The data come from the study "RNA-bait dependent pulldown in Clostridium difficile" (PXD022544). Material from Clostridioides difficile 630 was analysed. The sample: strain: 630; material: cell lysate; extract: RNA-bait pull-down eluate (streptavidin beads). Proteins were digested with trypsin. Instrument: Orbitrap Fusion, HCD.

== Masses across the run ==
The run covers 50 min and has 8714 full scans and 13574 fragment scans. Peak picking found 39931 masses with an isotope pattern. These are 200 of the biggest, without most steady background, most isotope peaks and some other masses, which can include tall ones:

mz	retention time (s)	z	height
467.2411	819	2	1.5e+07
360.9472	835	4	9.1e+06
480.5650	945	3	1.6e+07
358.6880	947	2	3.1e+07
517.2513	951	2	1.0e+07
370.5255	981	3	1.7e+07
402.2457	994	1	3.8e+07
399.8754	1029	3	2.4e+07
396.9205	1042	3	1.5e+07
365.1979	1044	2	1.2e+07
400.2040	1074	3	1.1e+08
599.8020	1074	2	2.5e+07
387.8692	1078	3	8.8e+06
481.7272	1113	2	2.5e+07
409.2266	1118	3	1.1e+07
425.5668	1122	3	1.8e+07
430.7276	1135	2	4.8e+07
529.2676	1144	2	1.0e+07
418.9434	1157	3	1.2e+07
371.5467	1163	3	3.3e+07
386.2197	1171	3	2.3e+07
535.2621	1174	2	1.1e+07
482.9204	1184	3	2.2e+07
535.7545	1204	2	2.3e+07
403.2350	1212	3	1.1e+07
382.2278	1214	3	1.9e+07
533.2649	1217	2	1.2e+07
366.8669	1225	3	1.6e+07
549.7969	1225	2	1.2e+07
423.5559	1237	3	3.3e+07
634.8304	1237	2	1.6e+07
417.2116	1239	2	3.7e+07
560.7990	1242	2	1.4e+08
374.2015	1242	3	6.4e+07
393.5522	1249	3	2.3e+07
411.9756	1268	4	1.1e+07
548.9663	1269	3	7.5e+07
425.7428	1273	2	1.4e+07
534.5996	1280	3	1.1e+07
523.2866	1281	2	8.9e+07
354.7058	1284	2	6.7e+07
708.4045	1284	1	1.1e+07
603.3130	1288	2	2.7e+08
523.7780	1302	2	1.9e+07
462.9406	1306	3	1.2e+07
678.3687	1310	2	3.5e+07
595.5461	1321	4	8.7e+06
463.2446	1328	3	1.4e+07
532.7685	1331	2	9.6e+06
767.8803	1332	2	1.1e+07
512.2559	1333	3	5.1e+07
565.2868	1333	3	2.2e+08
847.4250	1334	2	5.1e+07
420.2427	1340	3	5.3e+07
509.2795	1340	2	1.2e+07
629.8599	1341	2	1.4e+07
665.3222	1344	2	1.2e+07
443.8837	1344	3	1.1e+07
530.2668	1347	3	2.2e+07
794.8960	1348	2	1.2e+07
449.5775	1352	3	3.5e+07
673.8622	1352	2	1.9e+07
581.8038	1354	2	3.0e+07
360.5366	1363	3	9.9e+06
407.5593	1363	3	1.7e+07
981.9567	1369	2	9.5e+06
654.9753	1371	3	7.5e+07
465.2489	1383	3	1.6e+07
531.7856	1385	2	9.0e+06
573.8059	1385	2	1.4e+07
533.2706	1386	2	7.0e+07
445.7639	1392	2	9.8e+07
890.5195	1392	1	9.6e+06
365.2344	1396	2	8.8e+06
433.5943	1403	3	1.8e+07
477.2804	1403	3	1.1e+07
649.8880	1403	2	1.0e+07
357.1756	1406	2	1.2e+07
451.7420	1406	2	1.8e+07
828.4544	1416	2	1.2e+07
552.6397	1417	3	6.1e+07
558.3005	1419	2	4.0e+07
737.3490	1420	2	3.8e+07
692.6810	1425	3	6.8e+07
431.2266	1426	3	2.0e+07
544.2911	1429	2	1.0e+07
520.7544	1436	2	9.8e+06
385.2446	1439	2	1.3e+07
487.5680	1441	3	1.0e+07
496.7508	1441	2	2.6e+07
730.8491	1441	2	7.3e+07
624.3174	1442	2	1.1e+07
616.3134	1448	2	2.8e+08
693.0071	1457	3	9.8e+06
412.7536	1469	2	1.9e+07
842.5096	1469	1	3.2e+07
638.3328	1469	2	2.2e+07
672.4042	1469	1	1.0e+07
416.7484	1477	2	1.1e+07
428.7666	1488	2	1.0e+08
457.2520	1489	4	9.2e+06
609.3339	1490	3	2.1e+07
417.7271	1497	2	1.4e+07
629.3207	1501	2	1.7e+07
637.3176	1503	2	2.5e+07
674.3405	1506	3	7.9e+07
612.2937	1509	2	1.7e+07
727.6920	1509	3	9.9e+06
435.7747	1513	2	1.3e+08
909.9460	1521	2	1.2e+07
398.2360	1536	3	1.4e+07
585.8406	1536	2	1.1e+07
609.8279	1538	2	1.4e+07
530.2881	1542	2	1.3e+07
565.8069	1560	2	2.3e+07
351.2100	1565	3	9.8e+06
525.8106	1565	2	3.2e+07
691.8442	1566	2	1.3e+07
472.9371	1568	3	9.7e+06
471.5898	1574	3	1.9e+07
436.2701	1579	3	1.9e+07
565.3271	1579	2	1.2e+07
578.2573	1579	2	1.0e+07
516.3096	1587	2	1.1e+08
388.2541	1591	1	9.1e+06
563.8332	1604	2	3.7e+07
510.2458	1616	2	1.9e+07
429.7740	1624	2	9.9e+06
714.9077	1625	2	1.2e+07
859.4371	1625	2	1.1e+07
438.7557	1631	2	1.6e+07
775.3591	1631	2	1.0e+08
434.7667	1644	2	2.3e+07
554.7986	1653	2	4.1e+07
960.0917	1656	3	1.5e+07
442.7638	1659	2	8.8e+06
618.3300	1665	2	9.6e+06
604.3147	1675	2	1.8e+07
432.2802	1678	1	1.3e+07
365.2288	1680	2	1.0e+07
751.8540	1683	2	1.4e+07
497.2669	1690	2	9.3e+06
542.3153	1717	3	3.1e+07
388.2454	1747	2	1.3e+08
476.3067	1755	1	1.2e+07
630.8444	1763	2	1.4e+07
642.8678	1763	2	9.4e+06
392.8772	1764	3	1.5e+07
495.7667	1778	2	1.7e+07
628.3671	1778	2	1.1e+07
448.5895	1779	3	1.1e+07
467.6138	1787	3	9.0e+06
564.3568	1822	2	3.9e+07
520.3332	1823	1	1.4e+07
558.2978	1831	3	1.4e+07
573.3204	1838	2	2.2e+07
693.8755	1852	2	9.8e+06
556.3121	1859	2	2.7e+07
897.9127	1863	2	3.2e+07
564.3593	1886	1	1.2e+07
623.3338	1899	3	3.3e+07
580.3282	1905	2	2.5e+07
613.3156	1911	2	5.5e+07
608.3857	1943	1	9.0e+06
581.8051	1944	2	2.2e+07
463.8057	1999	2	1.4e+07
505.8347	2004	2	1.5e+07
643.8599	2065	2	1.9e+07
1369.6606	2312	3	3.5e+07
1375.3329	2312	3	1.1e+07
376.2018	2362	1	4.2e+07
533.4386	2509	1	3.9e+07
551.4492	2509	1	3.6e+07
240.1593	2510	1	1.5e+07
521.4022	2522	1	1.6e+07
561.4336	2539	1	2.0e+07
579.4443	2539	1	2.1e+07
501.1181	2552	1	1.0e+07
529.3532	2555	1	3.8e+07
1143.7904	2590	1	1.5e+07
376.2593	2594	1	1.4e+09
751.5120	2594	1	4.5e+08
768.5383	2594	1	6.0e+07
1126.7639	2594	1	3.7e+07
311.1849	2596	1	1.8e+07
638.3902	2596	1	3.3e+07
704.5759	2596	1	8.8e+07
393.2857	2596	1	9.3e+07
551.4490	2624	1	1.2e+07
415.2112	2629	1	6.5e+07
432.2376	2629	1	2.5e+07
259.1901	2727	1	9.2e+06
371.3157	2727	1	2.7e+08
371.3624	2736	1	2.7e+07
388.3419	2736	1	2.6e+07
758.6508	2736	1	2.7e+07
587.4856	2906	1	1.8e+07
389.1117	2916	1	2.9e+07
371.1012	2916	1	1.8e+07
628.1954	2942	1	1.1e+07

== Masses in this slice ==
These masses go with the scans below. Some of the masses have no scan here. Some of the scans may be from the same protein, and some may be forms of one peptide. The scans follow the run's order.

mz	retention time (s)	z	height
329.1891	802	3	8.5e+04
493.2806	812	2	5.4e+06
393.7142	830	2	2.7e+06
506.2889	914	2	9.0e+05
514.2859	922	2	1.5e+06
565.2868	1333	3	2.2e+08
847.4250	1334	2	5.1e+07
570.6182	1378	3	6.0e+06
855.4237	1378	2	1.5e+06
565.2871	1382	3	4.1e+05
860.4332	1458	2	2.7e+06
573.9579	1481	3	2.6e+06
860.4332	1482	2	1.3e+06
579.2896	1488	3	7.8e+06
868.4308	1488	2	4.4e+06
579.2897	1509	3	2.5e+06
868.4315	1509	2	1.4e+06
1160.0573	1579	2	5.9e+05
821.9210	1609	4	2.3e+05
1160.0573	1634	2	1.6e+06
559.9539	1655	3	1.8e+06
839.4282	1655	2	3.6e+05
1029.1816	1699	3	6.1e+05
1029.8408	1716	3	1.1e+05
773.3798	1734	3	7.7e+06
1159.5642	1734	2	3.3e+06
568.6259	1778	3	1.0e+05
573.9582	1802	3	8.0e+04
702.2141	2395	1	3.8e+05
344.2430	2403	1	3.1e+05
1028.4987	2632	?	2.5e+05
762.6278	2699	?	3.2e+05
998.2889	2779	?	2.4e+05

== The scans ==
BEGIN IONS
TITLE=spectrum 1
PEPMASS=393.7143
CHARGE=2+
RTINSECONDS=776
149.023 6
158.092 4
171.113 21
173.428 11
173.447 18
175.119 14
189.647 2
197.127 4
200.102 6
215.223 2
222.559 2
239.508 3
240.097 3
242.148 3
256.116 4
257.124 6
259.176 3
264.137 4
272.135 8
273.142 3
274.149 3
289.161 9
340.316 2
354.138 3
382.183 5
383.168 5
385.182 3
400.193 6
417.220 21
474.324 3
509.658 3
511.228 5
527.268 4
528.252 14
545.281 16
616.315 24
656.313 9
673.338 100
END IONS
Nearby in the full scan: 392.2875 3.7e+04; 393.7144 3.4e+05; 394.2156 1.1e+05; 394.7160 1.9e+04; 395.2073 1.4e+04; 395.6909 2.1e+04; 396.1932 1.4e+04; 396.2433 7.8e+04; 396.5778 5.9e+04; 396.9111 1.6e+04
Leading candidate: LGAQQNR, secure
Protein: Flagellin (fliC, Q18CX7)
Ions assigned: 158.092 (y(1)-NH3) | 171.113 (b(2)) | 175.119 (y(1)) | 200.102 (AQ internal) | 242.148 (b(3)) | 257.124 (QQ internal) | 272.135 (y(2)-NH3) | 273.142 (y(4)(2+)) | 289.161 (y(2)) | 385.182 (GAQQ internal) | 400.193 (y(3)-NH3) | 417.220 (y(3)) | 527.268 (y(4)-H2O) | 528.252 (y(4)-NH3) | 545.281 (y(4)) | 616.315 (y(5)) | 656.313 (y(6)-NH3) | 673.338 (y(6))

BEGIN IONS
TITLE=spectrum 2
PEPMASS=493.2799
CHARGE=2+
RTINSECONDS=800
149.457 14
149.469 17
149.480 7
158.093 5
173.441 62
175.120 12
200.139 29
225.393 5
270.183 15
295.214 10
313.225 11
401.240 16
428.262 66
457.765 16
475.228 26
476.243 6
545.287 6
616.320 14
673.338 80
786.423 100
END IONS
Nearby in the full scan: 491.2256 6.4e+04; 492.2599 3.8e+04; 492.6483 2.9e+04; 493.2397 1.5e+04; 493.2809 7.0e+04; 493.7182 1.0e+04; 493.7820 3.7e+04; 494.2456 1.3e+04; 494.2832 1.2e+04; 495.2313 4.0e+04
Compared with scan 1, this peptide measures about 199.13 Da heavier. The peaks in common include that scan's y(1), y(4), y(5) and y(6).
Leading candidate: AKLGAQQNR, secure
Protein: Flagellin (fliC, Q18CX7)
Ions assigned: 158.093 (y(1)-NH3) | 175.120 (y(1)) | 200.139 (b(2)) | 295.214 (b(3)-H2O) | 313.225 (b(3)) | 457.765 (y(8)(2+)) | 545.287 (y(4)) | 616.320 (y(5)) | 673.338 (y(6)) | 786.423 (y(7))

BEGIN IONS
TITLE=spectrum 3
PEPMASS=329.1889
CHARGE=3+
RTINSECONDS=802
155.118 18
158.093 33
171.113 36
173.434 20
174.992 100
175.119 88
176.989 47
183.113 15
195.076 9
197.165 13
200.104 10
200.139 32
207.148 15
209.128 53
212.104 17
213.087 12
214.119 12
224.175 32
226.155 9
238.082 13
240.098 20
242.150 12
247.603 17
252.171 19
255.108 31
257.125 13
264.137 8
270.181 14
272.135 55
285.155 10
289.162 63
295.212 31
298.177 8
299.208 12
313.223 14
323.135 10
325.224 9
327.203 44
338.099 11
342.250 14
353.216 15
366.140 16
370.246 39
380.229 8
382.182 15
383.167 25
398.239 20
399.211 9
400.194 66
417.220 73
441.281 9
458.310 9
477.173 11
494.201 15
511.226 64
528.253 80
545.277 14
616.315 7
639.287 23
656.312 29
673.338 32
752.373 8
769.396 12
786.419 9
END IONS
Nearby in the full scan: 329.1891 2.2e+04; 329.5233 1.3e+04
Same neutral mass as scan 2, in a different charge state and at about the same time. The peaks in common include that scan's b(2), b(3), y(1), y(4), y(5), y(6) and y(7).
Leading candidate: AKLGAQQNR, secure
Protein: Flagellin (fliC, Q18CX7)
Ions assigned: 158.093 (y(1)-NH3) | 171.113 (LG internal) | 175.119 (y(1)) | 183.113 (b(2)-NH3) | 200.104 (AQ internal) | 200.139 (b(2)) | 242.150 (LGA internal) | 257.125 (QQ internal) | 272.135 (y(2)-NH3) | 289.162 (y(2)) | 295.212 (b(3)-H2O) | 299.208 (KLG internal) | 313.223 (b(3)) | 342.250 (a(4)) | 353.216 (b(4)-NH3) | 370.246 (b(4)) | 399.211 (y(3)-H2O) | 400.194 (y(3)-NH3) | 417.220 (y(3)) | 441.281 (b(5)) | 528.253 (y(4)-NH3) | 545.277 (y(4)) | 616.315 (y(5)) | 656.312 (y(6)-NH3) | 673.338 (y(6)) | 769.396 (y(7)-NH3) | 786.419 (y(7))

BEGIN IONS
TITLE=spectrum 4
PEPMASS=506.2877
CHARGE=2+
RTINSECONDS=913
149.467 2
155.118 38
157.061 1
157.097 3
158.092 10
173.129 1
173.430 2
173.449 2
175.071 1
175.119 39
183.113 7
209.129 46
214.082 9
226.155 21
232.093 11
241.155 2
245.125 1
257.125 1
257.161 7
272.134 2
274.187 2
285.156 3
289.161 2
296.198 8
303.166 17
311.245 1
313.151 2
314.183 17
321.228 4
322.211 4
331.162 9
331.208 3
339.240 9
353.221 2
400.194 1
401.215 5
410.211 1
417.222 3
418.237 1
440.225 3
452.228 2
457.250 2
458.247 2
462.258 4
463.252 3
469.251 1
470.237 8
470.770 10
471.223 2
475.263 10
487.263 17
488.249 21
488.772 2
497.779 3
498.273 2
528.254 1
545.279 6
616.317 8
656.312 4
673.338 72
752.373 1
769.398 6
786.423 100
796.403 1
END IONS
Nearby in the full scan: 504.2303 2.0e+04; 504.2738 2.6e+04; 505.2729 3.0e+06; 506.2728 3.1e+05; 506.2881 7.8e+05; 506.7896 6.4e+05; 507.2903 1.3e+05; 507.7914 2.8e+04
Against scan 2, the neutral mass is about 26.02 Da heavier. Shared peaks include scan 2's y(1), y(4), y(5), y(6) and y(7). Shifted by that mass: that scan's b(2) to 226.155, b(3) to 339.240.
Leading candidate: [Delta:H(2)C(2)]-AKLGAQQNR, favoured
Protein: Flagellin (fliC, Q18CX7), if the peptide is right
Ions assigned: 158.092 (y(1)-NH3) | 175.119 (y(1)) | 209.129 (b(2)-NH3) | 226.155 (b(2)) | 257.125 (QQ internal) | 272.134 (y(2)-NH3) | 289.161 (y(2)) | 311.245 (a(3)) | 321.228 (b(3)-H2O) | 322.211 (b(3)-NH3) | 339.240 (b(3)) | 400.194 (y(3)-NH3) | 417.222 (y(3)) | 497.779 (precursor-NH3(2+)) | 528.254 (y(4)-NH3) | 545.279 (y(4)) | 616.317 (y(5)) | 656.312 (y(6)-NH3) | 673.338 (y(6)) | 769.398 (y(7)-NH3) | 786.423 (y(7))

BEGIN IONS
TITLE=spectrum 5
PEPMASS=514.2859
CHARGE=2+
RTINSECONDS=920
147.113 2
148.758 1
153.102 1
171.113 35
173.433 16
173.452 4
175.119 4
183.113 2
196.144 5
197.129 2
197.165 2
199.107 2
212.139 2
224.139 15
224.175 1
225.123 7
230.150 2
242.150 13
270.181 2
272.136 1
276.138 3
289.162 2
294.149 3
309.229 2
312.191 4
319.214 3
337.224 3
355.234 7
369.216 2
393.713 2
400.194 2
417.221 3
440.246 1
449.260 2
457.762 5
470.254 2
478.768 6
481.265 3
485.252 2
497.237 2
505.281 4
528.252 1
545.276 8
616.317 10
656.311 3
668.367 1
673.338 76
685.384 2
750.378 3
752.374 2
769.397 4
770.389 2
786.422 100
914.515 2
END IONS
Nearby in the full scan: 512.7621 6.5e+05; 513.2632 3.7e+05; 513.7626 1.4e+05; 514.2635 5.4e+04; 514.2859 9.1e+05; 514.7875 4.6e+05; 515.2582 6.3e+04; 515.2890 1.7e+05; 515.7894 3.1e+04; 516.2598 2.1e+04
Relative to scan 2, the neutral mass is about 42.01 Da heavier. The peaks in common include that scan's y(1), y(4), y(5), y(6), y(7) and y(8)(2+). Moved by the same mass: that scan's b(2) to 242.150, b(3) to 355.234.
Leading candidate: [Acetyl]-AKLGAQQNR, probable
Protein: Flagellin (fliC, Q18CX7)
Ions assigned: 171.113 (LG internal) | 175.119 (y(1)) | 224.139 (b(2)-H2O) | 225.123 (b(2)-NH3) | 242.150 (b(2)) | 272.136 (y(2)-NH3) | 289.162 (y(2)) | 337.224 (b(3)-H2O) | 355.234 (b(3)) | 393.713 (y(7)(2+)) | 400.194 (y(3)-NH3) | 417.221 (y(3)) | 457.762 (y(8)(2+)) | 505.281 (precursor-H2O(2+)) | 528.252 (y(4)-NH3) | 545.276 (y(4)) | 616.317 (y(5)) | 656.311 (y(6)-NH3) | 673.338 (y(6)) | 769.397 (y(7)-NH3) | 786.422 (y(7)) | 914.515 (y(8))

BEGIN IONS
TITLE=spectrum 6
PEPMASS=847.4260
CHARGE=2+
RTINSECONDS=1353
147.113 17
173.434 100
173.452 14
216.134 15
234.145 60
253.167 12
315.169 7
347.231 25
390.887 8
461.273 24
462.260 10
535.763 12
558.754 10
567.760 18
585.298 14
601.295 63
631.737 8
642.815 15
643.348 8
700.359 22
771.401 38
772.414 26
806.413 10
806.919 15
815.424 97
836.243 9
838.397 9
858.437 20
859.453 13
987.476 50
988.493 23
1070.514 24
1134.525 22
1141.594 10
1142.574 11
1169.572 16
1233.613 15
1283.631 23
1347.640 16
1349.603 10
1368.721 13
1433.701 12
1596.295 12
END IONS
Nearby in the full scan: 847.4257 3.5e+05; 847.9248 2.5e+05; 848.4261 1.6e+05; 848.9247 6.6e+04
Leading candidate: IRDTDVASEM[Oxidation]VNLSK, secure
Protein: Flagellin (fliC, Q18CX7)
Ions assigned: 147.113 (y(1)) | 216.134 (y(2)-H2O) | 234.145 (y(2)) | 253.167 (b(2)-NH3) | 315.169 (NLS internal) | 347.231 (y(3)) | 461.273 (y(4)) | 558.754 (b(10)-H2O(2+)) | 567.760 (b(10)(2+)) | 601.295 (b(5)) | 700.359 (b(6)) | 771.401 (b(7)) | 815.424 (precursor-CH4SO(2+)) | 858.437 (b(8)) | 859.453 (y(8)-CH4SO) | 987.476 (b(9)) | 1070.514 (b(10)-CH4SO) | 1134.525 (b(10)) | 1283.631 (b(12)-CH4SO) | 1347.640 (b(12))

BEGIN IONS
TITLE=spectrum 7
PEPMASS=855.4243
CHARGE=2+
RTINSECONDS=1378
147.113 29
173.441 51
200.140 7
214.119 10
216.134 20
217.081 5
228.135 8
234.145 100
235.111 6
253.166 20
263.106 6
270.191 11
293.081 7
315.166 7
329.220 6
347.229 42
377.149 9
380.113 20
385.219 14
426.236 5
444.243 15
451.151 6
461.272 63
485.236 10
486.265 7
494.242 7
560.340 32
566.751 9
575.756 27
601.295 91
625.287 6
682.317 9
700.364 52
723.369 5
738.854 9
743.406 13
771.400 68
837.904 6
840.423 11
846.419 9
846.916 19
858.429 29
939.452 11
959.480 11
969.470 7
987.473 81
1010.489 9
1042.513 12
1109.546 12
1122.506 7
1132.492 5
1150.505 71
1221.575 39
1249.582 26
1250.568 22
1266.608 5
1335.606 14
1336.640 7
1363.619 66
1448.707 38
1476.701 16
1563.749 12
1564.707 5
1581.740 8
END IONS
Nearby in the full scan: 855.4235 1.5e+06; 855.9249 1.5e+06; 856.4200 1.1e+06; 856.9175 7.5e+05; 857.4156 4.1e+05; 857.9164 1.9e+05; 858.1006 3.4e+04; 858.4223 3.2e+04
Relative to scan 6, this peptide measures about 16.00 Da heavier. Recurring here: scan 6's b(6), b(7), b(8), b(9), y(1), y(2), y(3) and y(4). Moved by the same mass, divided by the ion's charge: that scan's b(10) to 1150.505, b(10)(2+) to 575.756, b(12) to 1363.619.
Leading candidate: IRDTDVASEM[Dioxidation]VNLSK, probable
Protein: Flagellin (fliC, Q18CX7)
Ions assigned: 147.113 (y(1)) | 200.140 (NL-CO internal) | 214.119 (VN internal) | 216.134 (y(2)-H2O) | 217.081 (DT internal) | 228.135 (NL internal) | 234.145 (y(2)) | 235.111 (M[Dioxidation]V-CO internal) | 253.166 (b(2)-NH3) | 263.106 (M[Dioxidation]V internal) | 270.191 (b(2)) | 293.081 (EM[Dioxidation] internal) | 315.166 (NLS internal) | 329.220 (y(3)-H2O) | 347.229 (y(3)) | 377.149 (M[Dioxidation]VN internal) | 380.113 (SEM[Dioxidation] internal) | 385.219 (b(3)) | 444.243 (y(4)-NH3) | 451.151 (ASEM[Dioxidation] internal) | 461.272 (y(4)) | 485.236 (b(9)-H2O(2+)) | 486.265 (b(4)) | 494.242 (b(9)(2+)) | 560.340 (y(5)) | 566.751 (b(10)-H2O(2+)) | 575.756 (b(10)(2+)) | 601.295 (b(5)) | 625.287 (b(11)(2+)) | 682.317 (b(12)(2+)) | 700.364 (b(6)) | 723.369 (y(6)) | 738.854 (b(13)(2+)) | 743.406 (a(7)) | 771.400 (b(7)) | 840.423 (b(8)-H2O) | 846.419 (precursor-H2O(2+)) | 846.916 (precursor-NH3(2+)) | 858.429 (b(8)) | 939.452 (y(8)) | 959.480 (a(9)) | 969.470 (b(9)-H2O) | 987.473 (b(9)) | 1010.489 (y(9)) | 1109.546 (y(10)) | 1122.506 (a(10)) | 1132.492 (b(10)-H2O) | 1150.505 (b(10)) | 1221.575 (a(11)) | 1249.582 (b(11)) | 1363.619 (b(12)) | 1448.707 (a(13)) | 1476.701 (b(13)) | 1563.749 (b(14))

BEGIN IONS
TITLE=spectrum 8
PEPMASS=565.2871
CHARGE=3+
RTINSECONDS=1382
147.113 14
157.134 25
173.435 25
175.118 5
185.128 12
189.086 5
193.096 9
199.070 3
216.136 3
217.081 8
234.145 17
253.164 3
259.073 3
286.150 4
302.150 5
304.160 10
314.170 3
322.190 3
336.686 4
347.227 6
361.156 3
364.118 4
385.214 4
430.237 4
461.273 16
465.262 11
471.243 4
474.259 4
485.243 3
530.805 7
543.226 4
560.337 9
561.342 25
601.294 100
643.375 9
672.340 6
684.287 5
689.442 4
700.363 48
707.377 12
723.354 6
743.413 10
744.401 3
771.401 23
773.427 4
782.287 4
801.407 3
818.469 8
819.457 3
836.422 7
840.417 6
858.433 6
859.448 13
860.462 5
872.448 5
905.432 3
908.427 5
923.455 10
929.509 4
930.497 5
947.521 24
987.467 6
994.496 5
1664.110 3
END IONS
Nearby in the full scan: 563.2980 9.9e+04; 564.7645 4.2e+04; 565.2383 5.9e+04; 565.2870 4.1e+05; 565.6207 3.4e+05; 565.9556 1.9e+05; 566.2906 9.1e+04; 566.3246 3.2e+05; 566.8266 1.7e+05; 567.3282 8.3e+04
Same neutral mass as scan 6, at another charge and at about the same time. Shared peaks include scan 6's b(6), b(7), b(8), b(9), y(1), y(2), y(3) and y(4).
Leading candidate: IRDTDVASEM[Oxidation]VNLSK, secure
Protein: Flagellin (fliC, Q18CX7)
Ions assigned: 147.113 (y(1)) | 189.086 (DT-CO internal) | 199.070 (DT-H2O internal) | 216.136 (y(2)-H2O) | 217.081 (DT internal) | 234.145 (y(2)) | 253.164 (b(2)-NH3) | 347.227 (y(3)) | 361.156 (M[Oxidation]VN internal) | 364.118 (SEM[Oxidation] internal) | 385.214 (b(3)) | 461.273 (y(4)) | 485.243 (b(9)-H2O(2+)) | 560.337 (y(5)) | 601.294 (b(5)) | 643.375 (y(6)-CH4SO) | 700.363 (b(6)) | 707.377 (y(6)) | 771.401 (b(7)) | 836.422 (y(7)) | 840.417 (b(8)-H2O) | 858.433 (b(8)) | 859.448 (y(8)-CH4SO) | 905.432 (y(8)-H2O) | 923.455 (y(8)) | 987.467 (b(9)) | 994.496 (y(9))

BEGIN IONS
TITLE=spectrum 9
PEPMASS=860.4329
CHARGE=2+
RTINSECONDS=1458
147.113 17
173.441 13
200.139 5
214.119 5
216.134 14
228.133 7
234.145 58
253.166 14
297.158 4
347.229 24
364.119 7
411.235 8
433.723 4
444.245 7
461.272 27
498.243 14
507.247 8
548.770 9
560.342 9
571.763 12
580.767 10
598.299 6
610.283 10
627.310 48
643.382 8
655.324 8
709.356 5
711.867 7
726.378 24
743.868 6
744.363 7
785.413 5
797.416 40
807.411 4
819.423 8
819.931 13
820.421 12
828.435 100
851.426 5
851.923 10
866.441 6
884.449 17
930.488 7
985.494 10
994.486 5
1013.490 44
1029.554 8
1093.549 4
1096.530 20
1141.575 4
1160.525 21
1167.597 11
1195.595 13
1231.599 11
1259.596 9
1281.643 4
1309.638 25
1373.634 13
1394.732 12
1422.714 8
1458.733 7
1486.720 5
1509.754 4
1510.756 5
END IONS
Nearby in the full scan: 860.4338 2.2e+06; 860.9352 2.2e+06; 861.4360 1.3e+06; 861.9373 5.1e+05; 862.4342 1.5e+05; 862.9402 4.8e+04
Compared with scan 8, this peptide measures about 26.01 Da heavier. Recurring here: that scan's y(1), y(2), y(3), y(4), y(5) and y(9). Shifted by that mass: that scan's b(3) to 411.235, b(5) to 627.310, b(6) to 726.378, b(7) to 797.416, b(8) to 884.449.
Leading candidate: [Delta:H(2)C(2)]-IRDTDVASEM[Oxidation]VNLSK, favoured
Protein: Flagellin (fliC, Q18CX7), if the peptide is right
Ions assigned: 147.113 (y(1)) | 200.139 (NL-CO internal) | 214.119 (VN internal) | 216.134 (y(2)-H2O) | 228.133 (NL internal) | 234.145 (y(2)) | 347.229 (y(3)) | 364.119 (SEM[Oxidation] internal) | 411.235 (b(3)) | 433.723 (b(8)-H2O(2+)) | 444.245 (y(4)-NH3) | 461.272 (y(4)) | 498.243 (b(9)-H2O(2+)) | 507.247 (b(9)(2+)) | 560.342 (y(5)) | 571.763 (b(10)-H2O(2+)) | 580.767 (b(10)(2+)) | 610.283 (b(5)-NH3) | 627.310 (b(5)) | 643.382 (y(6)-CH4SO) | 655.324 (y(12)(2+)) | 709.356 (b(6)-NH3) | 726.378 (b(6)) | 743.868 (b(13)(2+)) | 744.363 (b(13)(2+)+i) | 797.416 (b(7)) | 828.435 (precursor-CH4SO(2+)) | 851.426 (precursor-H2O(2+)) | 851.923 (precursor-NH3(2+)) | 866.441 (b(8)-H2O) | 884.449 (b(8)) | 930.488 (y(9)-CH4SO) | 985.494 (a(9)) | 994.486 (y(9)) | 1013.490 (b(9)) | 1029.554 (y(10)-CH4SO) | 1093.549 (y(10)) | 1096.530 (b(10)-CH4SO) | 1160.525 (b(10)) | 1195.595 (b(11)-CH4SO) | 1231.599 (a(11)) | 1259.596 (b(11)) | 1309.638 (y(12)) | 1373.634 (b(12)) | 1422.714 (b(13)-CH4SO) | 1458.733 (a(13)) | 1486.720 (b(13)) | 1509.754 (b(14)-CH4SO) | 1510.756 (b(14)-CH4SO+i)

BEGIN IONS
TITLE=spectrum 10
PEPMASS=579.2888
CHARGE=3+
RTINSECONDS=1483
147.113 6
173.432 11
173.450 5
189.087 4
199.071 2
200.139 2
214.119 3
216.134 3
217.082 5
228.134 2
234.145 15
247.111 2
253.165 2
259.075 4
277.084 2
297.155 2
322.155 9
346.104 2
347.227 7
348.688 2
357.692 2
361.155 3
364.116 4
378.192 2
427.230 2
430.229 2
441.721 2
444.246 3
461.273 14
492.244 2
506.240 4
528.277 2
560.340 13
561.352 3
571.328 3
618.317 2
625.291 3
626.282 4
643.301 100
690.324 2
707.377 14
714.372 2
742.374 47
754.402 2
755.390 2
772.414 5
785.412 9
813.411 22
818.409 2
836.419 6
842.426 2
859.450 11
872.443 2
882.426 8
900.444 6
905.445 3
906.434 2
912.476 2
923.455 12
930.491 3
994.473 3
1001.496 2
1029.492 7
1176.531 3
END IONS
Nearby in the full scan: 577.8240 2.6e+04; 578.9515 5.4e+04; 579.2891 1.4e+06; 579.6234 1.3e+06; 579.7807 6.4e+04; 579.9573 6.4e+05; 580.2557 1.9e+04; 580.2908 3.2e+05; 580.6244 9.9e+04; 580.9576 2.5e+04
Compared with scan 8, this peptide measures about 42.01 Da heavier. The peaks in common include that scan's y(1), y(2), y(3), y(4), y(5), y(6), y(7) and y(8). Shifted by that mass: that scan's b(3) to 427.230, b(5) to 643.301, b(6) to 742.374, b(7) to 813.411, b(8) to 900.444.
Leading candidate: [Acetyl]-IRDTDVASEM[Oxidation]VNLSK, probable
Protein: Flagellin (fliC, Q18CX7)
Ions assigned: 147.113 (y(1)) | 189.087 (DT-CO internal) | 199.071 (DT-H2O internal) | 200.139 (NL-CO internal) | 214.119 (b(3)(2+)) | 216.134 (y(2)-H2O) | 217.082 (DT internal) | 228.134 (NL internal) | 234.145 (y(2)) | 247.111 (M[Oxidation]V internal) | 259.075 (EM[Oxidation]-H2O internal) | 277.084 (EM[Oxidation] internal) | 322.155 (b(5)(2+)) | 346.104 (SEM[Oxidation]-H2O internal) | 347.227 (y(3)) | 361.155 (M[Oxidation]VN internal) | 364.116 (SEM[Oxidation] internal) | 427.230 (b(3)) | 441.721 (b(8)-H2O(2+)) | 444.246 (y(4)-NH3) | 461.273 (y(4)) | 506.240 (b(9)-H2O(2+)) | 528.277 (b(4)) | 560.340 (y(5)) | 625.291 (b(5)-H2O) | 626.282 (b(5)-NH3) | 643.301 (b(5)) | 707.377 (y(6)) | 742.374 (b(6)) | 785.412 (a(7)) | 813.411 (b(7)) | 818.409 (y(7)-H2O) | 836.419 (y(7)) | 859.450 (y(8)-CH4SO) | 872.443 (a(8)) | 882.426 (b(8)-H2O) | 900.444 (b(8)) | 905.445 (y(8)-H2O) | 906.434 (y(8)-NH3) | 923.455 (y(8)) | 930.491 (y(9)-CH4SO) | 1001.496 (a(9)) | 1029.492 (b(9)) | 1176.531 (b(10))

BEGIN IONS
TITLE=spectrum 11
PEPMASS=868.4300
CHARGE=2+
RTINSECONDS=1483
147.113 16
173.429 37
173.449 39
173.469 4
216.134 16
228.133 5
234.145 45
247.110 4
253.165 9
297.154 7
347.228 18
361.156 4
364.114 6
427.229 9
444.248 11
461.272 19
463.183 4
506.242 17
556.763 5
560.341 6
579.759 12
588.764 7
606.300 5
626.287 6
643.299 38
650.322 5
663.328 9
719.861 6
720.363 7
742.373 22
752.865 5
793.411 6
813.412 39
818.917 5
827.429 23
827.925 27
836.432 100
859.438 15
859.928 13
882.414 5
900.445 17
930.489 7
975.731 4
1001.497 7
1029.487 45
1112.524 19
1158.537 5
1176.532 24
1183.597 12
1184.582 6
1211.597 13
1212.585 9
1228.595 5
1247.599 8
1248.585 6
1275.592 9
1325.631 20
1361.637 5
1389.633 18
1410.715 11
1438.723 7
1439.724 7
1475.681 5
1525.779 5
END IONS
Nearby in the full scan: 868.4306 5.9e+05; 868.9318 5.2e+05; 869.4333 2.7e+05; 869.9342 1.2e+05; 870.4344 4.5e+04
Same neutral mass as scan 10, at another charge and at about the same time. The peaks in common include scan 10's b(8), b(9), b(10), y(1), y(2), y(3), y(4) and y(5).
Leading candidate: [Acetyl]-IRDTDVASEM[Oxidation]VNLSK, favoured
Protein: Flagellin (fliC, Q18CX7), if the peptide is right
Ions assigned: 147.113 (y(1)) | 216.134 (y(2)-H2O) | 228.133 (NL internal) | 234.145 (y(2)) | 247.110 (M[Oxidation]V internal) | 347.228 (y(3)) | 361.156 (M[Oxidation]VN internal) | 427.229 (b(3)) | 444.248 (y(4)-NH3) | 461.272 (y(4)) | 463.183 (SEM[Oxidation]V internal) | 506.242 (b(9)-H2O(2+)) | 560.341 (y(5)) | 579.759 (b(10)-H2O(2+)) | 588.764 (b(10)(2+)) | 626.287 (b(5)-NH3) | 643.299 (b(5)) | 742.373 (b(6)) | 813.412 (b(7)) | 836.432 (precursor-CH4SO(2+)) | 859.928 (precursor-NH3(2+)) | 900.445 (b(8)) | 930.489 (y(9)-CH4SO) | 1001.497 (a(9)) | 1029.487 (b(9)) | 1112.524 (b(10)-CH4SO) | 1176.532 (b(10)) | 1211.597 (b(11)-CH4SO) | 1247.599 (a(11)) | 1275.592 (b(11)) | 1325.631 (b(12)-CH4SO) | 1361.637 (a(12)) | 1389.633 (b(12)) | 1438.723 (b(13)-CH4SO) | 1439.724 (b(13)-CH4SO+i)

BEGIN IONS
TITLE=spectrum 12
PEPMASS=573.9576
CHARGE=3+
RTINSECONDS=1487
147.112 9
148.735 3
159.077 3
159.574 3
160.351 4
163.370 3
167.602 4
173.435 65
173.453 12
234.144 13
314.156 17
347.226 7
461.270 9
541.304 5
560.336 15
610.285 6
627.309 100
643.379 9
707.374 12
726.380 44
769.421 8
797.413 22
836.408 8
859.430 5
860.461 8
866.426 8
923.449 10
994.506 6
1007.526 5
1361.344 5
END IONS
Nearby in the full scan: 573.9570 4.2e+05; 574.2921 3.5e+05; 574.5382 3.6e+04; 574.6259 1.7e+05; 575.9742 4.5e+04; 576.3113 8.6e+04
Relative to scan 8, this peptide measures about 26.01 Da heavier. Recurring here: that scan's y(1), y(2), y(3), y(4), y(5), y(6), y(7) and y(8). Shifted by that mass: scan 8's b(5) to 627.309, b(6) to 726.380, b(7) to 797.413.
Leading candidate: [Delta:H(2)C(2)]-IRDTDVASEM[Oxidation]VNLSK, probable
Protein: Flagellin (fliC, Q18CX7)
Ions assigned: 147.112 (y(1)) | 159.077 (AS internal) | 234.144 (y(2)) | 314.156 (b(5)(2+)) | 347.226 (y(3)) | 461.270 (y(4)) | 560.336 (y(5)) | 610.285 (b(5)-NH3) | 627.309 (b(5)) | 643.379 (y(6)-CH4SO) | 707.374 (y(6)) | 726.380 (b(6)) | 769.421 (a(7)) | 797.413 (b(7)) | 836.408 (y(7)) | 866.426 (b(8)-H2O) | 923.449 (y(8))

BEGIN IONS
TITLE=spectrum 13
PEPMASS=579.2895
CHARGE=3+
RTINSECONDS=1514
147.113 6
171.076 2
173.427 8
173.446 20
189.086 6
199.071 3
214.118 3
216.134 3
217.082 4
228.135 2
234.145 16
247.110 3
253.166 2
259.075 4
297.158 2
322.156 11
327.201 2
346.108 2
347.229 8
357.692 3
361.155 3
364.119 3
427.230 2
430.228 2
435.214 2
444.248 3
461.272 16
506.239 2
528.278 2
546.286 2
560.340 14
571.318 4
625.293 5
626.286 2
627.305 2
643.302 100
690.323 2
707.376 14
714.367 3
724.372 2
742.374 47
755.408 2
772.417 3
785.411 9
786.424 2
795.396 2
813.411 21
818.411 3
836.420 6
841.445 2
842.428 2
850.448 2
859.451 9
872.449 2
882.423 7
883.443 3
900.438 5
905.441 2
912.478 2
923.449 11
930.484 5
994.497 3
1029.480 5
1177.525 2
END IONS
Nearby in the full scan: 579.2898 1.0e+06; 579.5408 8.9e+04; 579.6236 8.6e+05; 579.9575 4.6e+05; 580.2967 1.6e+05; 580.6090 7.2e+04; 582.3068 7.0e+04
Same precursor as scan 10. Shared peaks include that scan's y(1), y(2), y(3), y(4), y(5), y(6), y(7) and y(8).
Leading candidate: [Acetyl]-IRDTDVASEM[Oxidation]VNLSK, probable
Protein: Flagellin (fliC, Q18CX7)
Ions assigned: 147.113 (y(1)) | 189.086 (DT-CO internal) | 199.071 (DT-H2O internal) | 214.118 (b(3)(2+)) | 216.134 (y(2)-H2O) | 217.082 (DT internal) | 228.135 (NL internal) | 234.145 (y(2)) | 247.110 (M[Oxidation]V internal) | 322.156 (b(5)(2+)) | 327.201 (VNL internal) | 346.108 (SEM[Oxidation]-H2O internal) | 347.229 (y(3)) | 361.155 (M[Oxidation]VN internal) | 364.119 (SEM[Oxidation] internal) | 427.230 (b(3)) | 444.248 (y(4)-NH3) | 461.272 (y(4)) | 506.239 (b(9)-H2O(2+)) | 528.278 (b(4)) | 560.340 (y(5)) | 625.293 (b(5)-H2O) | 643.302 (b(5)) | 707.376 (y(6)) | 742.374 (b(6)) | 772.417 (y(7)-CH4SO) | 785.411 (a(7)) | 795.396 (b(7)-H2O) | 813.411 (b(7)) | 818.411 (y(7)-H2O) | 836.420 (y(7)) | 859.451 (y(8)-CH4SO) | 872.449 (a(8)) | 900.438 (b(8)) | 905.441 (y(8)-H2O) | 923.449 (y(8)) | 930.484 (y(9)-CH4SO) | 994.497 (y(9)) | 1029.480 (b(9))

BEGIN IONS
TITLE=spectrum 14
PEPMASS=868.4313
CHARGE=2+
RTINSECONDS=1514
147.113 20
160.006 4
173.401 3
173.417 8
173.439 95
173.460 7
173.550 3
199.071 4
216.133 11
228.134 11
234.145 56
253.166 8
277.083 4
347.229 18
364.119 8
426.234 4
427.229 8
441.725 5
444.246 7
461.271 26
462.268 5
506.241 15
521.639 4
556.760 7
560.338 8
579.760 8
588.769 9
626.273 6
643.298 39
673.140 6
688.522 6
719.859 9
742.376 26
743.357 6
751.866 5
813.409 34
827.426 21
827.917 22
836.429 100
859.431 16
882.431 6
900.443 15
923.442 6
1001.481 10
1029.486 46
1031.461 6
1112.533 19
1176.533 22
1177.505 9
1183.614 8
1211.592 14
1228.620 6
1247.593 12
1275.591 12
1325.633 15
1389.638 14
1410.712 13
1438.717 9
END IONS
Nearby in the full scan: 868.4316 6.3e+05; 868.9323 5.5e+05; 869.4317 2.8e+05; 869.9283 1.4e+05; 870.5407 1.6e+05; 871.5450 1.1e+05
Same neutral mass as scan 13, in a different charge state and at about the same time. Shared peaks include scan 13's b(9), y(1), y(2), y(3), y(4), y(5), y(7) and y(8).
Leading candidate: [Acetyl]-IRDTDVASEM[Oxidation]VNLSK, favoured
Protein: Flagellin (fliC, Q18CX7), if the peptide is right
Ions assigned: 147.113 (y(1)) | 216.133 (y(2)-H2O) | 228.134 (NL internal) | 234.145 (y(2)) | 277.083 (EM[Oxidation] internal) | 347.229 (y(3)) | 364.119 (SEM[Oxidation] internal) | 427.229 (b(3)) | 441.725 (b(8)-H2O(2+)) | 444.246 (y(4)-NH3) | 461.271 (y(4)) | 506.241 (b(9)-H2O(2+)) | 560.338 (y(5)) | 579.760 (b(10)-H2O(2+)) | 588.769 (b(10)(2+)) | 626.273 (b(5)-NH3) | 643.298 (b(5)) | 742.376 (b(6)) | 743.357 (b(13)-NH3(2+)) | 751.866 (b(13)(2+)) | 813.409 (b(7)) | 836.429 (y(7)) | 859.431 (precursor-H2O(2+)) | 882.431 (b(8)-H2O) | 900.443 (b(8)) | 923.442 (y(8)) | 1029.486 (b(9)) | 1176.533 (b(10)) | 1211.592 (b(11)-CH4SO) | 1247.593 (a(11)) | 1275.591 (b(11)) | 1325.633 (b(12)-CH4SO) | 1389.638 (b(12)) | 1438.717 (b(13)-CH4SO)

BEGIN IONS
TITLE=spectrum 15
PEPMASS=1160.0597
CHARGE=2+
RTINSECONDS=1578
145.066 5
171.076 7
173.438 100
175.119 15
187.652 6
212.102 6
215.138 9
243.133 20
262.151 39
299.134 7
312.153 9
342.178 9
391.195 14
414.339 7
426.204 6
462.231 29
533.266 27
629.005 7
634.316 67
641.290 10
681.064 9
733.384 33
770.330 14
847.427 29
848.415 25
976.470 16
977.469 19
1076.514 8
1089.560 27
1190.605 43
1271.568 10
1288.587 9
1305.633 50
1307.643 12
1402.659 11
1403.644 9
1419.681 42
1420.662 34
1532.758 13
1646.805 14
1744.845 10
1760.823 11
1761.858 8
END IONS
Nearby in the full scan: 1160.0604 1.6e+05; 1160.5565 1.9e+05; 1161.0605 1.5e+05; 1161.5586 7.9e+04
Leading candidate: LESTQNNLNN[Deamidated]TLENVTAAESR, uncertain; alternatively LESTQNNLNN[Deamidated]TIENVTAAESR, uncertain
Protein: Flagellin (fliC, Q18CX7)
Ions assigned (best match): 175.119 (y(1)) | 215.138 (a(2)) | 243.133 (b(2)) | 262.151 (y(2)) | 312.153 (b(3)-H2O) | 342.178 (NNL internal) | 391.195 (y(3)) | 462.231 (y(4)) | 533.266 (y(5)) | 634.316 (y(6)) | 733.384 (y(7)) | 770.330 (b(7)-NH3) | 847.427 (y(8)) | 976.470 (y(9)) | 977.469 (y(9)+i) | 1089.560 (y(10)) | 1190.605 (y(11)) | 1288.587 (y(12)-NH3) | 1305.633 (y(12)) | 1402.659 (y(13)-NH3) | 1419.681 (y(13)) | 1532.758 (y(14)) | 1646.805 (y(15)) | 1760.823 (y(16))

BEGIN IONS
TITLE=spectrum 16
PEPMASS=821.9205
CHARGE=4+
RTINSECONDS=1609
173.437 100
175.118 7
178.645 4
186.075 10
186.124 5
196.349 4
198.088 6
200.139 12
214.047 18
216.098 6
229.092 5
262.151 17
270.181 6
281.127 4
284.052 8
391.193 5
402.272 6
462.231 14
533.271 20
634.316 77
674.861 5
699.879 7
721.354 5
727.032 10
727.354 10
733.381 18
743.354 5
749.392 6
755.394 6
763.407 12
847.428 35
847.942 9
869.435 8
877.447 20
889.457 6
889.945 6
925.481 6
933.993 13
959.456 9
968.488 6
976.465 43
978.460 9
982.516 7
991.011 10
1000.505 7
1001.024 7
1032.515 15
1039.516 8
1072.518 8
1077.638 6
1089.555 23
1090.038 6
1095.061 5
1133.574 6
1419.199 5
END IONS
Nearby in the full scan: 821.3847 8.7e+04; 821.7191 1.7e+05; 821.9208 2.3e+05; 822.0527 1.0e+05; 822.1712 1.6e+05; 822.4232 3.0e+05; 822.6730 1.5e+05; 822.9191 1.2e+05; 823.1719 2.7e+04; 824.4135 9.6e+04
Leading candidate: AKLGAQQNRLESTQNNLNNTLENVTAAESR, uncertain; alternatively AKLGAQQNRLESTQNNLNNTIENVTAAESR, uncertain
Protein: Flagellin (fliC, Q18CX7)
Ions assigned (best match): 175.118 (y(1)) | 198.088 (NT-H2O internal) | 200.139 (b(2)) | 216.098 (NT internal) | 229.092 (NN internal) | 262.151 (y(2)) | 391.193 (y(3)) | 462.231 (y(4)) | 533.271 (y(5)) | 634.316 (y(6)) | 733.381 (y(7)) | 763.407 (b(14)(2+)) | 847.428 (y(8)) | 877.447 (b(16)(2+)) | 925.481 (b(17)-NH3(2+)) | 933.993 (b(17)(2+)) | 959.456 (y(9)-NH3) | 976.465 (y(9)) | 991.011 (b(18)(2+)) | 1039.516 (b(19)-NH3(2+)) | 1072.518 (y(10)-NH3) | 1089.555 (y(10)) | 1090.038 (b(20)-NH3(2+))

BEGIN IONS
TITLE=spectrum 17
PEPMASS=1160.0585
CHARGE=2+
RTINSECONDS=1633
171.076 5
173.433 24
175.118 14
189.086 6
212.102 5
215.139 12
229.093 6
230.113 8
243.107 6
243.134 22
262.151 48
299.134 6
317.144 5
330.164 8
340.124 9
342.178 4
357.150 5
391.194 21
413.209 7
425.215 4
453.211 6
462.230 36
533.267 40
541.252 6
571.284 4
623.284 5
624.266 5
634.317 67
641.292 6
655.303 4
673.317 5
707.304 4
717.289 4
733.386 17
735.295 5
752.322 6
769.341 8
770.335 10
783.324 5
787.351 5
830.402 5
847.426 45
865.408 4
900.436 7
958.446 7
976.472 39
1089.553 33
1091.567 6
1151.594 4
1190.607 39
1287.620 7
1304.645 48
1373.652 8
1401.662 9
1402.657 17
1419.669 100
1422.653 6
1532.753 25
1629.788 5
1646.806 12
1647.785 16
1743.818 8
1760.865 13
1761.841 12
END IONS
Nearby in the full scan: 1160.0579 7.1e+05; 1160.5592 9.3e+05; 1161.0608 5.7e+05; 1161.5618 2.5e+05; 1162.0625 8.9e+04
Leading candidate: LESTQNNLN[Deamidated]NTLENVTAAESR, uncertain; alternatively LESTQNNLN[Deamidated]NTIENVTAAESR, uncertain
Protein: Flagellin (fliC, Q18CX7)
Ions assigned (best match): 171.076 (ST-H2O internal) | 175.118 (y(1)) | 189.086 (ST internal) | 212.102 (TQ-H2O internal) | 215.139 (a(2)) | 229.093 (NN internal) | 230.113 (TQ internal) | 243.107 (QN internal) | 243.134 (b(2)) | 262.151 (y(2)) | 299.134 (STQ-H2O internal) | 317.144 (STQ internal) | 330.164 (b(3)) | 342.178 (NNL internal) | 357.150 (QNN internal) | 391.194 (y(3)) | 413.209 (b(4)-H2O) | 462.230 (y(4)) | 533.267 (y(5)) | 634.317 (y(6)) | 655.303 (b(6)-H2O) | 673.317 (b(6)) | 733.386 (y(7)) | 769.341 (b(7)-H2O) | 770.335 (b(7)-NH3) | 787.351 (b(7)) | 830.402 (y(8)-NH3) | 847.426 (y(8)) | 900.436 (b(8)) | 958.446 (y(9)-H2O) | 976.472 (y(9)) | 1089.553 (y(10)) | 1190.607 (y(11)) | 1287.620 (y(12)-NH3) | 1304.645 (y(12)) | 1401.662 (y(13)-H2O) | 1402.657 (y(13)-NH3) | 1419.669 (y(13)) | 1532.753 (y(14)) | 1629.788 (y(15)-NH3) | 1646.806 (y(15)) | 1743.818 (y(16)-NH3) | 1760.865 (y(16))

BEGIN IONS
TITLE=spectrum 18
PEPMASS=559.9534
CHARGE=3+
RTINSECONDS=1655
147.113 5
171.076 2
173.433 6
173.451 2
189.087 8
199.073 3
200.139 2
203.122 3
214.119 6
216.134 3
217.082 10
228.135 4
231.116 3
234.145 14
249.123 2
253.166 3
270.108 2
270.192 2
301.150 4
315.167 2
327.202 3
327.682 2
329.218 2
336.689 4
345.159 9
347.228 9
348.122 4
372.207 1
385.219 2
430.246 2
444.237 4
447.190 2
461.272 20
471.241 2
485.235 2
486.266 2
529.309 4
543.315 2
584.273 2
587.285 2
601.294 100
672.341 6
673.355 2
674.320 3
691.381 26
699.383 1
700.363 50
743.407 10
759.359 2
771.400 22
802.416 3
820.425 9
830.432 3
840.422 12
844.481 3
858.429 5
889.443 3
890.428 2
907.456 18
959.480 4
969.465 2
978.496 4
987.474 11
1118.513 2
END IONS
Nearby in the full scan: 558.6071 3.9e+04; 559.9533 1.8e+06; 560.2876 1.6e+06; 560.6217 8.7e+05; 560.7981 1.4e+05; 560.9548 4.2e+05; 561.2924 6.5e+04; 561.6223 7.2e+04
Compared with scan 6, this peptide measures about 16.00 Da lighter. The peaks in common include scan 6's b(6), b(7), b(8), b(9), y(1), y(2), y(3) and y(4). Shifted by that mass: scan 6's b(10) to 1118.513.
Leading candidate: IRDTDVASEMVNLSK, secure
Protein: Flagellin (fliC, Q18CX7)
Ions assigned: 147.113 (y(1)) | 189.087 (DT-CO internal) | 199.073 (DT-H2O internal) | 200.139 (NL-CO internal) | 203.122 (MV-CO internal) | 214.119 (VN internal) | 216.134 (y(2)-H2O) | 217.082 (DT internal) | 228.135 (NL internal) | 231.116 (MV internal) | 234.145 (y(2)) | 253.166 (b(2)-NH3) | 270.192 (b(2)) | 301.150 (b(5)(2+)) | 315.167 (NLS internal) | 327.202 (VNL internal) | 329.218 (y(3)-H2O) | 345.159 (MVN internal) | 347.228 (y(3)) | 348.122 (SEM internal) | 385.219 (b(3)) | 447.190 (SEMV internal) | 461.272 (y(4)) | 485.235 (b(9)-H2O(2+)) | 486.266 (b(4)) | 543.315 (y(5)-NH3) | 584.273 (b(5)-NH3) | 601.294 (b(5)) | 691.381 (y(6)) | 700.363 (b(6)) | 743.407 (a(7)) | 771.400 (b(7)) | 802.416 (y(7)-H2O) | 820.425 (y(7)) | 830.432 (a(8)) | 840.422 (b(8)-H2O) | 858.429 (b(8)) | 889.443 (y(8)-H2O) | 890.428 (y(8)-NH3) | 907.456 (y(8)) | 959.480 (a(9)) | 969.465 (b(9)-H2O) | 978.496 (y(9)) | 987.474 (b(9)) | 1118.513 (b(10))

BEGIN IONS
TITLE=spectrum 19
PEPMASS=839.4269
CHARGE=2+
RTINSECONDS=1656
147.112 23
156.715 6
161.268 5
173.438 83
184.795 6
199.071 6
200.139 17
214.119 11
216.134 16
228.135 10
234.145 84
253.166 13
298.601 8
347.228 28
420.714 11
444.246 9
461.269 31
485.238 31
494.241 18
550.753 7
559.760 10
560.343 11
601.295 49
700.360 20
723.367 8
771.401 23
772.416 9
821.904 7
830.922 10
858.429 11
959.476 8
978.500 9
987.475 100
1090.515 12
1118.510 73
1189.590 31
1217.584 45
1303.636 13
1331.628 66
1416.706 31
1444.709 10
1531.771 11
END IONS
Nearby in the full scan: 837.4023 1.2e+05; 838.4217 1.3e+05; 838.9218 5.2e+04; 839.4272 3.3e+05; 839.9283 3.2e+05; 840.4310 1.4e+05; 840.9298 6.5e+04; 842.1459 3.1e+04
Same neutral mass as scan 18, at another charge and at about the same time. The peaks in common include scan 18's b(8), b(9), b(10), y(1), y(2), y(3), y(4) and y(9).
Leading candidate: IRDTDVASEMVNLSK, secure
Protein: Flagellin (fliC, Q18CX7)
Ions assigned: 147.112 (y(1)) | 200.139 (NL-CO internal) | 214.119 (VN internal) | 216.134 (y(2)-H2O) | 228.135 (NL internal) | 234.145 (y(2)) | 253.166 (b(2)-NH3) | 347.228 (y(3)) | 420.714 (b(8)-H2O(2+)) | 444.246 (y(4)-NH3) | 461.269 (y(4)) | 485.238 (b(9)-H2O(2+)) | 494.241 (b(9)(2+)) | 550.753 (b(10)-H2O(2+)) | 559.760 (b(10)(2+)) | 560.343 (y(5)) | 601.295 (b(5)) | 700.360 (b(6)) | 771.401 (b(7)) | 830.922 (precursor-NH3(2+)) | 858.429 (b(8)) | 959.476 (a(9)) | 978.500 (y(9)) | 987.475 (b(9)) | 1090.515 (a(10)) | 1118.510 (b(10)) | 1189.590 (a(11)) | 1217.584 (b(11)) | 1303.636 (a(12)) | 1331.628 (b(12)) | 1416.706 (a(13)) | 1444.709 (b(13))

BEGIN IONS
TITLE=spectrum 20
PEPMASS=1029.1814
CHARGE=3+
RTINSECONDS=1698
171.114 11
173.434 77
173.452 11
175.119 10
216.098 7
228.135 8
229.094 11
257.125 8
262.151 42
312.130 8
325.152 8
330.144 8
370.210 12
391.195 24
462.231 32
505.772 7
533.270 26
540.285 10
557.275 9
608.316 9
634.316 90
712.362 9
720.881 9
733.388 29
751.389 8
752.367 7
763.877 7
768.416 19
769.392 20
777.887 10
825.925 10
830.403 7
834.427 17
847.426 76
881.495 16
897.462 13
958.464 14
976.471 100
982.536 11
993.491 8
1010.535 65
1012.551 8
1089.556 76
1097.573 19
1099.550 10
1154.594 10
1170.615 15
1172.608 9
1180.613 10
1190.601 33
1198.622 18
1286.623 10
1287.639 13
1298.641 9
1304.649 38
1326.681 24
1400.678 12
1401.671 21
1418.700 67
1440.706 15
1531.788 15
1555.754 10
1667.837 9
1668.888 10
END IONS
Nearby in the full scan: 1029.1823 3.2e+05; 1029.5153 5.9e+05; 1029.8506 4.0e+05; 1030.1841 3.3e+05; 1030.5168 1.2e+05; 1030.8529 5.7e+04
Leading candidate: LGAQQNRLESTQNNLNNTLENVTAAESR, uncertain; alternatively LGAQQNRLESTQNNLNNTIENVTAAESR, uncertain
Protein: Flagellin (fliC, Q18CX7)
Ions assigned (best match): 171.114 (b(2)) | 175.119 (y(1)) | 216.098 (NT internal) | 228.135 (NL internal) | 229.094 (NN internal) | 257.125 (QQ internal) | 262.151 (y(2)) | 312.130 (NNT-H2O internal) | 330.144 (NNT internal) | 370.210 (b(4)) | 391.195 (y(3)) | 462.231 (y(4)) | 505.772 (b(9)(2+)) | 533.270 (y(5)) | 540.285 (b(10)-H2O(2+)) | 634.316 (y(6)) | 733.388 (y(7)) | 751.389 (b(7)-NH3) | 768.416 (b(7)) | 777.887 (b(14)(2+)) | 825.925 (b(15)-NH3(2+)) | 830.403 (y(8)-NH3) | 834.427 (b(15)(2+)) | 847.426 (y(8)) | 881.495 (b(8)) | 958.464 (y(9)-H2O) | 976.471 (y(9)) | 1010.535 (b(9)) | 1089.556 (y(10)) | 1097.573 (b(10)) | 1172.608 (y(11)-H2O) | 1180.613 (b(11)-H2O) | 1190.601 (y(11)) | 1198.622 (b(11)) | 1286.623 (y(12)-H2O) | 1304.649 (y(12)) | 1326.681 (b(12)) | 1400.678 (y(13)-H2O) | 1401.671 (y(13)-NH3) | 1418.700 (y(13)) | 1440.706 (b(13)) | 1531.788 (y(14)) | 1667.837 (b(15))

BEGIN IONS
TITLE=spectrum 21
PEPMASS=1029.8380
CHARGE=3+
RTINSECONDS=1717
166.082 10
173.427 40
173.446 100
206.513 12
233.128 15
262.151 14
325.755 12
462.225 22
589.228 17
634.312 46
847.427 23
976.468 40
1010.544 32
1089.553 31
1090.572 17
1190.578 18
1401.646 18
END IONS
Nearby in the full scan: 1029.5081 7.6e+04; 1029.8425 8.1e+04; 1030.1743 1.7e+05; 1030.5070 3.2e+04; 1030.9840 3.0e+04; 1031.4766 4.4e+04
Leading candidate: LGAQQNRLESTQN[Deamidated]NLNNTLENVTAAESR at M+1, outside chance; alternatively LGAQQNRLESTQNNLN[Deamidated]NTLENVTAAESR at M+1, outside chance; alternatively LGAQQNRLESTQNN[Deamidated]LNNTLENVTAAESR at M+1, outside chance; alternatively LGAQQNRLESTQNNLNN[Deamidated]TLENVTAAESR at M+1, outside chance
Protein: Flagellin (fliC, Q18CX7), if the peptide is right
Ions assigned (best match): 262.151 (y(2)) | 462.225 (y(4)) | 634.312 (y(6)) | 847.427 (y(8)) | 976.468 (y(9)) | 1010.544 (b(9)) | 1089.553 (y(10)) | 1190.578 (y(11)) | 1401.646 (y(13)-NH3)

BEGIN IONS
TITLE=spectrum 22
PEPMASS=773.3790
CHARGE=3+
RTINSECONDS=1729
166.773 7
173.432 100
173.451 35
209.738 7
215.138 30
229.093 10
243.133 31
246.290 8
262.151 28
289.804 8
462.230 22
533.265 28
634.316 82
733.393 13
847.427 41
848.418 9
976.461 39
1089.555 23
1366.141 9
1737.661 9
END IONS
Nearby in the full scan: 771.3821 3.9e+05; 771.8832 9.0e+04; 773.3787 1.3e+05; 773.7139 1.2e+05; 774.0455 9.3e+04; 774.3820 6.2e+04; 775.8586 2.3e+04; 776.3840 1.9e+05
Leading candidate: LESTQNNLNNTLENVTAAESR, uncertain; alternatively LESTQNNLNNTIENVTAAESR, uncertain
Protein: Flagellin (fliC, Q18CX7)
Ions assigned (best match): 215.138 (a(2)) | 229.093 (NN internal) | 243.133 (b(2)) | 262.151 (y(2)) | 462.230 (y(4)) | 533.265 (y(5)) | 634.316 (y(6)) | 847.427 (y(8)) | 976.461 (y(9)) | 1089.555 (y(10))

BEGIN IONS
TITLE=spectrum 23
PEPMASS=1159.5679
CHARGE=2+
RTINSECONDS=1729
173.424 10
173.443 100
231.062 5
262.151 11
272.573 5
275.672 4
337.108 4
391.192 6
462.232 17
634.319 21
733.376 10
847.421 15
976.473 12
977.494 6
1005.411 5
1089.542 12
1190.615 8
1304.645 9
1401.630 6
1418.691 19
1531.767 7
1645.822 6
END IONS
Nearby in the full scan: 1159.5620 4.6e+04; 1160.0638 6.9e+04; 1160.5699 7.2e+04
Leading candidate: LESTQNNLNNTLENVTAAESR, uncertain; alternatively LESTQNNLNNTIENVTAAESR, uncertain
Protein: Flagellin (fliC, Q18CX7)
Ions assigned (best match): 262.151 (y(2)) | 391.192 (y(3)) | 462.232 (y(4)) | 634.319 (y(6)) | 733.376 (y(7)) | 847.421 (y(8)) | 976.473 (y(9)) | 1089.542 (y(10)) | 1190.615 (y(11)) | 1304.645 (y(12)) | 1418.691 (y(13)) | 1531.767 (y(14)) | 1645.822 (y(15))

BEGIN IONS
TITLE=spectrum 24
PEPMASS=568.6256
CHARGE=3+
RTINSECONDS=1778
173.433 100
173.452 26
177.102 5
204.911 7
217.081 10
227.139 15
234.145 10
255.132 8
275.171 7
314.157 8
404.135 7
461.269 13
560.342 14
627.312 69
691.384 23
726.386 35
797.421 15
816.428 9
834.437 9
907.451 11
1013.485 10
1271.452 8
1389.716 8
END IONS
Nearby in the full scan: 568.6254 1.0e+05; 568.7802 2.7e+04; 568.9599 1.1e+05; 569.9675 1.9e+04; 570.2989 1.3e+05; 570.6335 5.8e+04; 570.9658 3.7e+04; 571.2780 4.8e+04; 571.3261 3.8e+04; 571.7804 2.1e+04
Relative to scan 12, this peptide measures about 16.00 Da lighter. Shared peaks include that scan's b(5), b(5)(2+), b(6), b(7), y(2), y(4) and y(5). Shifted by that mass: scan 12's y(6) to 691.384, y(8) to 907.451.
Leading candidate: [Delta:H(2)C(2)]-IRDTDVASEMVNLSK, probable
Protein: Flagellin (fliC, Q18CX7)
Ions assigned: 217.081 (DT internal) | 234.145 (y(2)) | 314.157 (b(5)(2+)) | 461.269 (y(4)) | 560.342 (y(5)) | 627.312 (b(5)) | 691.384 (y(6)) | 726.386 (b(6)) | 797.421 (b(7)) | 907.451 (y(8)) | 1013.485 (b(9))

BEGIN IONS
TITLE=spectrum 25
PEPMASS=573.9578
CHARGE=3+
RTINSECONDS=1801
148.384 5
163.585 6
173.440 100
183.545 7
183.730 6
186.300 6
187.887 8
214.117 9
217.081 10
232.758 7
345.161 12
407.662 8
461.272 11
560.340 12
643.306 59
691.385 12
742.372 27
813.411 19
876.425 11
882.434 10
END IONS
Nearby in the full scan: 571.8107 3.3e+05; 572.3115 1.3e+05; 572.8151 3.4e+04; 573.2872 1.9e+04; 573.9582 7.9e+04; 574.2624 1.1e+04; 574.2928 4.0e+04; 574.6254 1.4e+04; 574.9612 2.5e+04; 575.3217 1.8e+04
Relative to scan 10, this peptide measures about 15.99 Da lighter. Recurring here: scan 10's b(3)(2+), b(5), b(6), b(7), y(4) and y(5). Moved by the same mass: that scan's y(6) to 691.385.
Leading candidate: [Acetyl]-IRDTDVASEMVNLSK, favoured
Protein: Flagellin (fliC, Q18CX7), if the peptide is right
Ions assigned: 214.117 (b(3)(2+)) | 217.081 (DT internal) | 345.161 (MVN internal) | 461.272 (y(4)) | 560.340 (y(5)) | 643.306 (b(5)) | 691.385 (y(6)) | 742.372 (b(6)) | 813.411 (b(7)) | 882.434 (b(8)-H2O)

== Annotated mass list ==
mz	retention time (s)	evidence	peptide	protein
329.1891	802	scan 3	AKLGAQQNR	fliC
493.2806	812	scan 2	AKLGAQQNR	fliC
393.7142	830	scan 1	LGAQQNR	fliC
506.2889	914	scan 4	[Delta:H(2)C(2)]-AKLGAQQNR (uncertain)	fliC, if the peptide is right
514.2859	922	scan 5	[Acetyl]-AKLGAQQNR	fliC
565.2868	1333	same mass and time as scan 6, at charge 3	IRDTDVASEM[Oxidation]VNLSK	fliC
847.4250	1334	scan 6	IRDTDVASEM[Oxidation]VNLSK	fliC
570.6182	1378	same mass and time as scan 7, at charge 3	IRDTDVASEM[Dioxidation]VNLSK	fliC
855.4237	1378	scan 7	IRDTDVASEM[Dioxidation]VNLSK	fliC
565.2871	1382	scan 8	IRDTDVASEM[Oxidation]VNLSK	fliC
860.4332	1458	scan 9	[Delta:H(2)C(2)]-IRDTDVASEM[Oxidation]VNLSK (uncertain)	fliC, if the peptide is right
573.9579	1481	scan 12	[Delta:H(2)C(2)]-IRDTDVASEM[Oxidation]VNLSK	fliC
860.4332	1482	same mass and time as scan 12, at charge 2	[Delta:H(2)C(2)]-IRDTDVASEM[Oxidation]VNLSK	fliC
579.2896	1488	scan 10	[Acetyl]-IRDTDVASEM[Oxidation]VNLSK	fliC
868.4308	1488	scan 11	[Acetyl]-IRDTDVASEM[Oxidation]VNLSK (uncertain)	fliC, if the peptide is right
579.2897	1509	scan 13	[Acetyl]-IRDTDVASEM[Oxidation]VNLSK	fliC
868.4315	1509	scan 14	[Acetyl]-IRDTDVASEM[Oxidation]VNLSK (uncertain)	fliC, if the peptide is right
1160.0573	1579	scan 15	LESTQNNLNN[Deamidated]TLENVTAAESR (I or L uncertain)	fliC
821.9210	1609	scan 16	AKLGAQQNRLESTQNNLNNTLENVTAAESR (I or L uncertain)	fliC
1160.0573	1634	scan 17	LESTQNNLN[Deamidated]NTLENVTAAESR (I or L uncertain)	fliC
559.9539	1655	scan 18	IRDTDVASEMVNLSK	fliC
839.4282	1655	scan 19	IRDTDVASEMVNLSK	fliC
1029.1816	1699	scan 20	LGAQQNRLESTQNNLNNTLENVTAAESR (I or L uncertain)	fliC
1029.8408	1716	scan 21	LGAQQNRLESTQN[Deamidated]NLNNTLENVTAAESR at M+1 (only a guess)	fliC, if the peptide is right
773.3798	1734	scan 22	LESTQNNLNNTLENVTAAESR (I or L uncertain)	fliC
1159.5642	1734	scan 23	LESTQNNLNNTLENVTAAESR (I or L uncertain)	fliC
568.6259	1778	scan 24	[Delta:H(2)C(2)]-IRDTDVASEMVNLSK	fliC
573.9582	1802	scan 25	[Acetyl]-IRDTDVASEMVNLSK (uncertain)	fliC, if the peptide is right
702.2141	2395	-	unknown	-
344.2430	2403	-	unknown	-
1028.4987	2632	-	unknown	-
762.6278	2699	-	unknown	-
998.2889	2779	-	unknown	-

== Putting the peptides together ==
- Scans 1, 2, 3, 5, 6, 7, 8, 10, 12, 13, 15, 16, 17, 18, 19, 20, 22, 23 and 24: 6 peptides of Flagellin (fliC, Q18CX7). These scans cover residues 219-263 of its 290 residues. Scans 4, 9, 11, 14, 21 and 25 may belong here too.